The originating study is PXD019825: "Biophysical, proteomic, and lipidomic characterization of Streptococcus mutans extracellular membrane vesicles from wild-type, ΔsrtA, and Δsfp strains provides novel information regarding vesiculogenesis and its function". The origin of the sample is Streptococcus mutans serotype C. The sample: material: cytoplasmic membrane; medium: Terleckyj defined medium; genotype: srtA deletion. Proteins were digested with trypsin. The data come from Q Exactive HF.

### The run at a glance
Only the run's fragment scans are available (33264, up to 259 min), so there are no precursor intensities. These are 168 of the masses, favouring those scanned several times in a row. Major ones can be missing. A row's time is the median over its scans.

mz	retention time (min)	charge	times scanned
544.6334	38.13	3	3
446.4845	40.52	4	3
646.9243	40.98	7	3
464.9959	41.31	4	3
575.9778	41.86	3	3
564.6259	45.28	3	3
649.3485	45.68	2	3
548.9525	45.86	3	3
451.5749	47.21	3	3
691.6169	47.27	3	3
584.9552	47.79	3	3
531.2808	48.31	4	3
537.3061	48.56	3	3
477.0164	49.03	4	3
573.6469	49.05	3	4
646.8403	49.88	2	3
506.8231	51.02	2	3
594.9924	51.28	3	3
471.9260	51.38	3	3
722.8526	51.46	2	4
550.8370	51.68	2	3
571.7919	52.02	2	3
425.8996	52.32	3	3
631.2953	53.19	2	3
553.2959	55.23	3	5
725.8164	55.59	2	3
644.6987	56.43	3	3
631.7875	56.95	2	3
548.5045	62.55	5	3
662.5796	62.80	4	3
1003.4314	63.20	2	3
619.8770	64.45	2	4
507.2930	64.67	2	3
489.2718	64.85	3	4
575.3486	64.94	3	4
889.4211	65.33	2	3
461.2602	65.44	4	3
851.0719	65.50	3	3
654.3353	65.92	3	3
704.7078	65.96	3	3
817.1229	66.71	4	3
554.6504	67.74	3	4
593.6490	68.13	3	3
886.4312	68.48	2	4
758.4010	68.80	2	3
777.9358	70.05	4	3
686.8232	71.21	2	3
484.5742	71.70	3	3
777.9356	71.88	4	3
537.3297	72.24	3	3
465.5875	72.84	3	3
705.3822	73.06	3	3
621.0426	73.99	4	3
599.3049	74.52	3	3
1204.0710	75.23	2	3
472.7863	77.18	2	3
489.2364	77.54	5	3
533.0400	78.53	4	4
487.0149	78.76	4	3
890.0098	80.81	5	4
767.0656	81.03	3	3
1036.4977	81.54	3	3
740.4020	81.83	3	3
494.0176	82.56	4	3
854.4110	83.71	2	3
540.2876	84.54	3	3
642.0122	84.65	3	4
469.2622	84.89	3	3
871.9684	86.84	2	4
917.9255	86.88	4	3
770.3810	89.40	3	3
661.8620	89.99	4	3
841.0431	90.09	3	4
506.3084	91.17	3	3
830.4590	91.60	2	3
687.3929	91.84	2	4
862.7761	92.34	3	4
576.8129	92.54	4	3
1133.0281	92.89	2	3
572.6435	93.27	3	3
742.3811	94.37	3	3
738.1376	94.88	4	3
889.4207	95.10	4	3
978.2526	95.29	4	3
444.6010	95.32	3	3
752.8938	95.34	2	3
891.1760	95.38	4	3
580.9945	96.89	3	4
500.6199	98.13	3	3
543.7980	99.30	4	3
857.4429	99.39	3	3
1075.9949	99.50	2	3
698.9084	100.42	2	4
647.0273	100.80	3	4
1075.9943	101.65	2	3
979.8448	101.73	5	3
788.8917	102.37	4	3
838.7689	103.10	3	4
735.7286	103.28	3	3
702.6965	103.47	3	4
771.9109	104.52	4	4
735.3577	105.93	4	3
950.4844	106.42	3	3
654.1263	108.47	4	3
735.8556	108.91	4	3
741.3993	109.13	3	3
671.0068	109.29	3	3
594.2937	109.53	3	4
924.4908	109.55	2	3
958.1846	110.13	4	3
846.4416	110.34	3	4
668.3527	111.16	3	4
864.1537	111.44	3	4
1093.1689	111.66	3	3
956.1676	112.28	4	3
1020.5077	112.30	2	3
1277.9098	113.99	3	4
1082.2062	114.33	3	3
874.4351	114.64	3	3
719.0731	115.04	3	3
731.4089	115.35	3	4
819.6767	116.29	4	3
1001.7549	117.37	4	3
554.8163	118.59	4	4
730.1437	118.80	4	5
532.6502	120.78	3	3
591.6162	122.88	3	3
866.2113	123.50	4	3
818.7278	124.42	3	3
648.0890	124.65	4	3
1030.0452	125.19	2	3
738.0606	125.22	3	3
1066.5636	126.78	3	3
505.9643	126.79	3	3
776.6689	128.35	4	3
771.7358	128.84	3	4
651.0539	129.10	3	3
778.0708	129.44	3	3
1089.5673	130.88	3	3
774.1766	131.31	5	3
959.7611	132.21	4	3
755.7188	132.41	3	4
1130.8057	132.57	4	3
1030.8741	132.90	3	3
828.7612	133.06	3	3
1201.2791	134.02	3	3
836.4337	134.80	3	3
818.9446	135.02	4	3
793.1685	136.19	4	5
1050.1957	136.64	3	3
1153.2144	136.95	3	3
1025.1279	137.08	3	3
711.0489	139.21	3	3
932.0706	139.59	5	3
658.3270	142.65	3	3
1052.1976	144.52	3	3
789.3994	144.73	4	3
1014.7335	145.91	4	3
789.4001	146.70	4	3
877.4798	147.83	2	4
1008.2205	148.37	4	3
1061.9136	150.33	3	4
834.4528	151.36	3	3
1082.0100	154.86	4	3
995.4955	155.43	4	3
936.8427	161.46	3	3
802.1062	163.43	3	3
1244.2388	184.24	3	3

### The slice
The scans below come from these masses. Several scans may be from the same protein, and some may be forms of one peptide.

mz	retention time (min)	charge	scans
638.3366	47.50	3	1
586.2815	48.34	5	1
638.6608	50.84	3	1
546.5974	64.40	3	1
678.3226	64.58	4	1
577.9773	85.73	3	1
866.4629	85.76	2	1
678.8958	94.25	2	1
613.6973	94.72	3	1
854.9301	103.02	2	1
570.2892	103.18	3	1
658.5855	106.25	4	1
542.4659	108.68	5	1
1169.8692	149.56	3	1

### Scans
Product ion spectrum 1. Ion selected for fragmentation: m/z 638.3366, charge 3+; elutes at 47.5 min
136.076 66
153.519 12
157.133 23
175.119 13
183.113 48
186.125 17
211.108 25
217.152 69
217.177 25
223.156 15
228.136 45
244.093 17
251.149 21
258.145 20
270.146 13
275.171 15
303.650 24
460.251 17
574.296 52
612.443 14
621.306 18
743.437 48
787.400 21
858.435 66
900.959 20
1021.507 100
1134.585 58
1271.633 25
Possible peptides:
1. LNEATIHLYANVNGQQK [near certain, 99%]
Protein: ATP-dependent Clp protease ATP-binding subunit (IGS65_005135, A0AAX1JZI0)
Fragment ions:
1021.51: y(9)
136.08: immonium Y
858.44: y(8)
1134.59: y(10)
574.30: y(5)
228.14: b(2)
1271.63: y(11)
211.11: b(2)-17
251.15: internal-IH
787.40: y(7)
258.15: y(2)-17
244.09: internal-NE
460.25: y(4)
275.17: y(2)
223.16: internal-IH-28

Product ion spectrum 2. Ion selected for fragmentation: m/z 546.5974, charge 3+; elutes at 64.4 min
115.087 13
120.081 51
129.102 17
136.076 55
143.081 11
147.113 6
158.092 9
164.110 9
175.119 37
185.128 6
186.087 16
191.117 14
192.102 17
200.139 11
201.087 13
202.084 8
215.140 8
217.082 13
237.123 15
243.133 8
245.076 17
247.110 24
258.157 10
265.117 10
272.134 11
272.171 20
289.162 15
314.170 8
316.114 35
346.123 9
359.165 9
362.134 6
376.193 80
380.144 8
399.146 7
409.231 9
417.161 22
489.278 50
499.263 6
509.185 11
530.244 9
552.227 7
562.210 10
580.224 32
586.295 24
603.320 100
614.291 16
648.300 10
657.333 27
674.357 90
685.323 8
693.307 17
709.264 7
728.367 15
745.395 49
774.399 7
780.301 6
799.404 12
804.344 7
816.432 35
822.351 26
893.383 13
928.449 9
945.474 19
Possible peptides:
1. YTDEAIEAAANLSNR [near certain, 99%]
Protein: ATP-dependent Clp protease ATP-binding subunit (IGS65_005135, A0AAX1JZI0)
Fragment ions:
603.32: y(5)
674.36: y(6)
376.19: y(3)
136.08: immonium Y
489.28: y(4)
745.40: y(7)
175.12: y(1)
316.11: internal-DEA
816.43: y(8)
580.22: b(5)
657.33: y(6)-17
822.35: b(7)
247.11: b(2)-18
586.30: y(5)-17
417.16: internal-TDEA
945.47: y(9)
693.31: b(6)
245.08: internal-DE
186.09: internal-AN
237.12: a(2)
289.16: y(2)
728.37: y(7)-17
893.38: b(8)
201.09: internal-EA
217.08: internal-TD
115.09: internal-AA-28
799.40: y(8)-17
272.13: y(2)-17
509.19: b(4)
143.08: internal-AA
265.12: b(2)
562.21: b(5)-18
346.12: internal-TDE
158.09: y(1)-17
359.17: y(3)-17
928.45: y(9)-17
243.13: internal-IE
314.17: internal-EAI
202.08: internal-SN
380.14: b(3)
215.14: internal-IE-28
804.34: b(7)-18
552.23: a(5)
362.13: b(3)-18
185.13: internal-AI

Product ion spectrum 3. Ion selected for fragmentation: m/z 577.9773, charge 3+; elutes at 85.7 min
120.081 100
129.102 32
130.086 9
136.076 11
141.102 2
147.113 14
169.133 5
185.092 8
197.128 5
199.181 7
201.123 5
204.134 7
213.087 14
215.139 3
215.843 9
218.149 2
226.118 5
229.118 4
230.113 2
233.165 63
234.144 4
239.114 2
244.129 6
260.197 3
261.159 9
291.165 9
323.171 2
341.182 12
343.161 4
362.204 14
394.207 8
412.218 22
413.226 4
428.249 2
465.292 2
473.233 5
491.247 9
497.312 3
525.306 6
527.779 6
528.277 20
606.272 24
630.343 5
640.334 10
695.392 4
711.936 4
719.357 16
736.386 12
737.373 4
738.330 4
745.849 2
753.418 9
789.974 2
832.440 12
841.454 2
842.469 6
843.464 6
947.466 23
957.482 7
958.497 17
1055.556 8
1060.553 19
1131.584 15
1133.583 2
Possible peptides:
1. FLPDKAIDLLDEAGSK [near certain, 99%]
Protein: ATP-dependent Clp protease ATP-binding subunit (IGS65_005135, A0AAX1JZI0)
Fragment ions:
120.08: immonium F
233.17: a(2)
129.10: y(1)-18
606.27: y(6)
947.47: y(9)
412.22: internal-PDKA
1060.55: y(10)
719.36: y(7)
1131.58: y(11)
213.09: internal-PD
147.11: y(1)
362.20: y(4)
832.44: y(8)
341.18: internal-PDK
736.39: y(14)^2
491.25: y(5)
130.09: y(1)-17
261.16: b(2)
291.17: y(3)
185.09: internal-PD-28
525.31: internal-PDKAI
244.13: internal-DK
630.34: y(12)^2
473.23: b(4)
201.12: internal-ID-28
234.14: y(2)
229.12: internal-ID
428.25: internal-DKAI

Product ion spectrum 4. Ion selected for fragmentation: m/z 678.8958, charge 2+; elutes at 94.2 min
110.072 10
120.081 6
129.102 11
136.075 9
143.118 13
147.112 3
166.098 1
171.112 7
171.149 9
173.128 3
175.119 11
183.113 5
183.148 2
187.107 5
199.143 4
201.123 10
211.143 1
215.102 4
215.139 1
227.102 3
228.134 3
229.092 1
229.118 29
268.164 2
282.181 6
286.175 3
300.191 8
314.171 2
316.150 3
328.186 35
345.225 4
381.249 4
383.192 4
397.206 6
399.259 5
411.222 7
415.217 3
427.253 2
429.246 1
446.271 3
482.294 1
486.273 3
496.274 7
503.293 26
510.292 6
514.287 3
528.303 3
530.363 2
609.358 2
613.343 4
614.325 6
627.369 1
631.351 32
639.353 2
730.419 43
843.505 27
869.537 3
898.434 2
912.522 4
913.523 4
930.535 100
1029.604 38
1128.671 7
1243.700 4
Possible peptides:
1. LDVVSLVQGTGIR [near certain, 99%]
Protein: ATP-dependent Clp protease ATP-binding subunit (IGS65_005135, A0AAX1JZI0)
Fragment ions:
930.54: y(9)
730.42: y(7)
1029.60: y(10)
328.19: b(3)
631.35: y(6)
229.12: b(2)
843.51: y(8)
503.29: y(5)
143.12: internal-GI-28
175.12: y(1)
201.12: a(2)
171.15: internal-VV-28
300.19: a(3)
496.27: b(5)-18
171.11: internal-GI
1128.67: y(11)
614.33: y(6)-17
399.26: a(4)
187.11: internal-VS
215.10: internal-DV
199.14: internal-VV
345.23: y(3)
613.34: y(6)-18
1243.70: y(12)
912.52: y(9)-18
446.27: y(4)
514.29: b(5)
286.18: internal-VVS
228.13: internal-VQ
609.36: b(6)-18
314.17: internal-DVV
268.16: internal-VVS-18
427.25: b(4)
627.37: b(6)
429.25: y(4)-17

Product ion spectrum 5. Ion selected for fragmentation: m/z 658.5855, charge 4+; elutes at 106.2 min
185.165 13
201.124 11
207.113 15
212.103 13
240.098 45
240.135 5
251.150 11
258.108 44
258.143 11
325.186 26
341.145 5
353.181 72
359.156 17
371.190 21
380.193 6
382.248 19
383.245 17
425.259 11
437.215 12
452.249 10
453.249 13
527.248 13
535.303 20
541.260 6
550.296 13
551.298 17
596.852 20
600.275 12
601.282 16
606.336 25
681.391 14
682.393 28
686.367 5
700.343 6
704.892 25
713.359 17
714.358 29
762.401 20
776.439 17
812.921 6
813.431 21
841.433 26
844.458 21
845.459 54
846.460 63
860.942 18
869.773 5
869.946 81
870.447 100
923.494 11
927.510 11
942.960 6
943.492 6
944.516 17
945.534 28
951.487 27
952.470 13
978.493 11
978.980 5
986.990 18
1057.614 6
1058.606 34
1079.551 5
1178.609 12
Possible peptides:
1. ISGVDSVAYGGTDTDRIFGLANFVR isolated at M+1 [near certain, 99%]
Protein: Cell division protein FtsX (ftsX, Q8DTL1)
Fragment ions:
870.45: y(16)^2+i
869.95: y(16)^2
951.49: y(17)^2
841.43: y(15)^2
606.34: y(5)
704.89: y(12)^2
596.85: y(10)^2
762.40: y(13)^2
535.30: y(4)
860.94: y(16)-18^2
986.99: y(18)^2
776.44: y(7)
359.16: internal-SGVD
923.49: y(8)
201.12: b(2)
258.14: b(3)
978.49: y(18)-17^2
541.26: b(6)-18
812.92: y(14)^2
942.96: y(17)-17^2
240.14: b(3)-18

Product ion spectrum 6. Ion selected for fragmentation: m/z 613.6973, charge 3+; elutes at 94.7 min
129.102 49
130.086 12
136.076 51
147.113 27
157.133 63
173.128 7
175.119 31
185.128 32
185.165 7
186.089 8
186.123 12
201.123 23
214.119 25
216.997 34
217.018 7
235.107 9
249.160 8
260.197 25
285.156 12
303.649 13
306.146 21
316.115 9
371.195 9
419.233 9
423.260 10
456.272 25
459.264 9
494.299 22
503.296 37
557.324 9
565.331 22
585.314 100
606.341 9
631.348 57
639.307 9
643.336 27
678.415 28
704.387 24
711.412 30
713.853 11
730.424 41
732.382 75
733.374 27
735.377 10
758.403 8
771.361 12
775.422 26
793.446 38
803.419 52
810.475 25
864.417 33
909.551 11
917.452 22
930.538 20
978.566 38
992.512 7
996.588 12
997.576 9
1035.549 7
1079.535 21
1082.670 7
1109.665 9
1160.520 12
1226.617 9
Relative to scan 4, the neutral mass is about 482.29 Da heavier. Recurring here: scan 4's y(1), y(5), y(6), y(7) and y(9). Shifted by that mass: that scan's b(2) to 711.41 (b(6) here), b(3) to 810.48 (b(7) here), b(4) to 909.55 (b(8) here), b(5) to 996.59 (b(9) here), b(6) to 1109.67 (b(10) here).
Possible peptides:
1. NVIRLDVVSLVQGTGIR [near certain, 99%]
Protein: ATP-dependent Clp protease ATP-binding subunit (IGS65_005135, A0AAX1JZI0)
Fragment ions:
631.35: y(6)
730.42: y(7)
978.57: b(9)-18
793.45: b(7)-17
503.30: y(5)
175.12: y(1)
711.41: b(6)
810.48: b(7)
214.12: b(2)
930.54: y(9)
285.16: internal-VQG
996.59: b(9)
186.12: a(2)
909.55: b(8)
1109.67: b(10)
Likely also present: RWLEFANQDLAAYIK, 3+, precursor 613.33. Ions: y(1) 147.11, y(2) 260.20, y(3) 423.26, b(3) 456.27, y(4) 494.30, y(5) 565.33, b(4) 585.31, y(6) 678.42, b(5) 732.38, b(6) 803.42, y(9) 1035.55

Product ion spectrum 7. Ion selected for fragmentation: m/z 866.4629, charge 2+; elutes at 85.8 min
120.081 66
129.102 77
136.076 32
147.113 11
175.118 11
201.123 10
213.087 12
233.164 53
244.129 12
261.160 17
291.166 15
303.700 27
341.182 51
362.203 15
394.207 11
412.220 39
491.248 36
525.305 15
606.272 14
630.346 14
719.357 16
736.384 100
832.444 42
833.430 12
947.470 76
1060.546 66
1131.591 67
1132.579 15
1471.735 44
Same neutral mass as scan 3, in a different charge state and at about the same time. The peaks in common include scan 3's y(6), y(7), y(8), y(9), y(10), y(11), y(12)^2 and y(14)^2.
Possible peptides:
1. FLPDKAIDLLDEAGSK [near certain, 99%]
Protein: ATP-dependent Clp protease ATP-binding subunit (IGS65_005135, A0AAX1JZI0)
Fragment ions:
736.38: y(14)^2
129.10: y(1)-18
947.47: y(9)
1131.59: y(11)
1060.55: y(10)
120.08: immonium F
233.16: a(2)
341.18: internal-PDK
832.44: y(8)
412.22: internal-PDKA
491.25: y(5)
261.16: b(2)
719.36: y(7)
291.17: y(3)
525.31: internal-PDKAI
362.20: y(4)
606.27: y(6)
630.35: y(12)^2
213.09: internal-PD
244.13: internal-DK
147.11: y(1)

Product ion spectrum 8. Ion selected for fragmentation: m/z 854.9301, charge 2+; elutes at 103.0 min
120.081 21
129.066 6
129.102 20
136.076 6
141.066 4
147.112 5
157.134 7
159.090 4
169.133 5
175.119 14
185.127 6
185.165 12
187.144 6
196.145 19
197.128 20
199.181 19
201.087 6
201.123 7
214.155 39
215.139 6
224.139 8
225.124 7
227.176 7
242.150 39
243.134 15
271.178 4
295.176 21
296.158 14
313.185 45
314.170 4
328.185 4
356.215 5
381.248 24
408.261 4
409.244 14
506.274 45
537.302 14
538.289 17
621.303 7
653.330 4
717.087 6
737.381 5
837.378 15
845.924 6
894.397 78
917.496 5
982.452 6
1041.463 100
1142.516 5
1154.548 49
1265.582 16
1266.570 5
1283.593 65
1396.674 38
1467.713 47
Possible peptides:
1. QLAIELFGSEDSMIR [near certain, 99%]
Protein: ATP-dependent Clp protease ATP-binding subunit (IGS65_005135, A0AAX1JZI0)
Fragment ions:
1041.46: y(9)
894.40: y(8)
1283.59: y(11)
1154.55: y(10)
1467.71: y(13)
313.19: b(3)
506.27: y(4)
214.16: a(2)
242.15: b(2)
1396.67: y(12)
295.18: b(3)-18
120.08: immonium F
538.29: b(5)-17
1265.58: y(11)-18
837.38: y(7)
243.13: internal-IE
175.12: y(1)
409.24: b(4)-17
296.16: b(3)-17
537.30: b(5)-18
224.14: b(2)-18
225.12: b(2)-17
621.30: y(5)
157.13: internal-LA-28
845.92: prec-18^2
215.14: internal-IE-28
185.13: internal-LA
356.22: internal-IEL
1266.57: y(11)-17
314.17: internal-AIE
408.26: b(4)-18
271.18: y(2)-17

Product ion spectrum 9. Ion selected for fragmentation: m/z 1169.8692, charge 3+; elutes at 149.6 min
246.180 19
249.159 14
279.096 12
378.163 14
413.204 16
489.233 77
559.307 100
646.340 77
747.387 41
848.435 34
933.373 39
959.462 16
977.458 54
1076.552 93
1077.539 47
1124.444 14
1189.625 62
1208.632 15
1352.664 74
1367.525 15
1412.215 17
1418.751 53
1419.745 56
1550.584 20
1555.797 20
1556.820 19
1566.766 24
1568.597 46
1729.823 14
Possible peptides:
1. TMGDDWNLFDGDSNPLYDVYIVQ[+0.9840]TTSPSEVK [very likely, 85%]
Protein: Cell division protein FtsX (ftsX, Q8DTL1)
Fragment ions:
559.31: y(5)
1076.55: y(10)
646.34: y(6)
489.23: internal-PLYD
1189.63: y(11)
1568.60: b(14)
747.39: y(7)
933.37: b(8)
848.44: y(8)
1566.77: y(14)
1550.58: b(14)-18
246.18: y(2)
959.46: y(9)-18
413.20: internal-PSEV
1367.53: b(12)
378.16: internal-YDV
1729.82: y(15)
279.10: internal-YD

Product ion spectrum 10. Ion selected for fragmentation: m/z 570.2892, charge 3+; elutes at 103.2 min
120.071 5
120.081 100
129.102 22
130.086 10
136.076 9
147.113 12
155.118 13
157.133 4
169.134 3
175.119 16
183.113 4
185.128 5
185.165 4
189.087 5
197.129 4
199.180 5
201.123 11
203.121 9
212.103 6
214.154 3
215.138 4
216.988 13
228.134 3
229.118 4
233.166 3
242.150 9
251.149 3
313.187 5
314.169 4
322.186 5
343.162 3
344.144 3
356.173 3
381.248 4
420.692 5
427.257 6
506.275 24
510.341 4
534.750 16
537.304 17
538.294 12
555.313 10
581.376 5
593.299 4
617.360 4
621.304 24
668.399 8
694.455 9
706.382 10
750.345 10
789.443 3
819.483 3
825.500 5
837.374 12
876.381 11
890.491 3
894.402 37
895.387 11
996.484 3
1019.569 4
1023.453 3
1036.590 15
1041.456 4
Same neutral mass as scan 8, in a different charge state and at about the same time. Recurring here: scan 8's b(2), b(3), y(1), y(4), y(5), y(7), y(8) and y(9).
Possible peptides:
1. QLAIELFGSEDSMIR [near certain, 99%]
Protein: ATP-dependent Clp protease ATP-binding subunit (IGS65_005135, A0AAX1JZI0)
Fragment ions:
120.08: immonium F
894.40: y(8)
506.28: y(4)
621.30: y(5)
537.30: b(5)-18
175.12: y(1)
837.37: y(7)
876.38: y(8)-18
750.35: y(6)
555.31: b(5)
242.15: b(2)
668.40: b(6)
427.26: internal-LAIE
185.13: internal-LA
313.19: b(3)
157.13: internal-LA-28
314.17: internal-AIE
1041.46: y(9)
214.15: a(2)
1023.45: y(9)-18

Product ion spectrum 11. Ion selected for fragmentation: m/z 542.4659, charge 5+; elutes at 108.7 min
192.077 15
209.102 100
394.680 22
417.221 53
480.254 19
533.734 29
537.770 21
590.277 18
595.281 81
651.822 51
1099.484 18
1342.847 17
Possible peptides:
1. AHPDVMHMFLQVLDDGRLTDGQGR [very likely, 90%]
Protein: ATP-dependent Clp protease ATP-binding subunit (IGS65_005135, A0AAX1JZI0)
Fragment ions:
209.10: b(2)
595.28: y(11)^2
417.22: y(4)
651.82: y(12)^2
533.73: b(9)^2
394.68: b(7)^2
537.77: y(10)^2
480.25: y(9)^2
590.28: b(10)^2

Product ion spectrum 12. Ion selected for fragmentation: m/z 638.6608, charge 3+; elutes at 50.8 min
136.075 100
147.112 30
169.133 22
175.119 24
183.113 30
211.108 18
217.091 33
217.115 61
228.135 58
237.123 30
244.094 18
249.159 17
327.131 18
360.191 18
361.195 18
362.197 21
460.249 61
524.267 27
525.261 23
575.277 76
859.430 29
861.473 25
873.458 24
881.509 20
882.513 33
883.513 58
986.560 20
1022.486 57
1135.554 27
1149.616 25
Compared with scan 1, the neutral mass is about 0.97 Da heavier. Recurring here: that scan's b(2) and y(4). Shifted by that mass: that scan's y(5) to 575.28, y(9) to 1022.49, y(10) to 1135.55.
Possible peptides:
1. LNEATIHLYANVN[+0.9840]GQQK [very likely, 90%]
Protein: ATP-dependent Clp protease ATP-binding subunit (IGS65_005135, A0AAX1JZI0)
Fragment ions:
136.08: immonium Y
575.28: y(5)
460.25: y(4)
228.14: b(2)
1022.49: y(9)
147.11: y(1)
859.43: y(8)
1135.55: y(10)
244.09: internal-NE
211.11: b(2)-17

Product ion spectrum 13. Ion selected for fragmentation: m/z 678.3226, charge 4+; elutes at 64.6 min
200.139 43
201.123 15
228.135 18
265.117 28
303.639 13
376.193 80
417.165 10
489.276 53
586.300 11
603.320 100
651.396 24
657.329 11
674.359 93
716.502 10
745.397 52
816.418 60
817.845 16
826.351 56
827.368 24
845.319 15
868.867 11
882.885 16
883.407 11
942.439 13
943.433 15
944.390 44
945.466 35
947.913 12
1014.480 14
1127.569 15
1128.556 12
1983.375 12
Possible peptides:
1. YEDYHHVKYTDEAIEAAANLSNR isolated at M+1 [very likely, 90%]
Protein: ATP-dependent Clp protease ATP-binding subunit (IGS65_005135, A0AAX1JZI0)
Fragment ions:
603.32: y(5)
674.36: y(6)
376.19: y(3)
816.42: y(8)
826.35: b(13)^2
489.28: y(4)
745.40: y(7)
944.39: b(7)
200.14: internal-NL-28
945.47: y(9)
265.12: a(2)
228.14: internal-NL
817.85: b(13)-17^2
882.89: b(14)^2
845.32: b(6)
201.12: internal-LS
586.30: y(5)-17
657.33: y(6)-17

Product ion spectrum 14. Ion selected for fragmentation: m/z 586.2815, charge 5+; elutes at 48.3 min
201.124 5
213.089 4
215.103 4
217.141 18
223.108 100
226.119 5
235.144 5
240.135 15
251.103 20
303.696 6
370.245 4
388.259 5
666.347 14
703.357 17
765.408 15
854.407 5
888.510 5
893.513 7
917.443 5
Possible peptides:
1. SYVDSNDANKTVNNPDYHKVYDQIK [very likely, 90%]
Protein: Cell division protein FtsX (ftsX, Q8DTL1)
Fragment ions:
223.11: a(2)
251.10: b(2)
703.36: y(11)^2
765.41: y(6)
666.35: y(5)
893.51: y(7)
388.26: y(3)
201.12: internal-TV
917.44: y(15)^2
370.25: y(3)-18
215.10: internal-VD
213.09: internal-PD

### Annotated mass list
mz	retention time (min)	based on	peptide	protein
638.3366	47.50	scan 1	LNEATIHLYANVNGQQK	ATP-dependent Clp protease ATP-binding subunit (A0AAX1JZI0)
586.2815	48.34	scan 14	SYVDSNDANKTVNNPDYHKVYDQIK	ftsX
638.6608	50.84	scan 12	LNEATIHLYANVN[+0.9840]GQQK	ATP-dependent Clp protease ATP-binding subunit (A0AAX1JZI0)
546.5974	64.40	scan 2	YTDEAIEAAANLSNR	ATP-dependent Clp protease ATP-binding subunit (A0AAX1JZI0)
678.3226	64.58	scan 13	YEDYHHVKYTDEAIEAAANLSNR isolated at M+1	ATP-dependent Clp protease ATP-binding subunit (A0AAX1JZI0)
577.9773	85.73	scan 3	FLPDKAIDLLDEAGSK	ATP-dependent Clp protease ATP-binding subunit (A0AAX1JZI0)
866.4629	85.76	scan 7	FLPDKAIDLLDEAGSK	ATP-dependent Clp protease ATP-binding subunit (A0AAX1JZI0)
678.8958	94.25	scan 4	LDVVSLVQGTGIR	ATP-dependent Clp protease ATP-binding subunit (A0AAX1JZI0)
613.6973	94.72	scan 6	NVIRLDVVSLVQGTGIR	ATP-dependent Clp protease ATP-binding subunit (A0AAX1JZI0)
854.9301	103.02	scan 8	QLAIELFGSEDSMIR	ATP-dependent Clp protease ATP-binding subunit (A0AAX1JZI0)
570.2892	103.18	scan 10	QLAIELFGSEDSMIR	ATP-dependent Clp protease ATP-binding subunit (A0AAX1JZI0)
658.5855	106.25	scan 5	ISGVDSVAYGGTDTDRIFGLANFVR isolated at M+1	ftsX
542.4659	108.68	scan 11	AHPDVMHMFLQVLDDGRLTDGQGR	ATP-dependent Clp protease ATP-binding subunit (A0AAX1JZI0)
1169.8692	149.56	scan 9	TMGDDWNLFDGDSNPLYDVYIVQ[+0.9840]TTSPSEVK	ftsX

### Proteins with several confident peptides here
- Scans 1, 2, 3, 4, 6, 7, 8, 10, 11, 12 and 13: 8 peptides of ATP-dependent Clp protease ATP-binding subunit (IGS65_005135, A0AAX1JZI0). These scans cover residues 8-24, 189-205, 309-331, 337-352, 500-514 and 565-588 of its 753 residues.
- Scans 5, 9 and 14: 3 peptides of Cell division protein FtsX (ftsX, Q8DTL1). These scans cover residues 74-98, 121-151 and 160-184 of its 311 residues.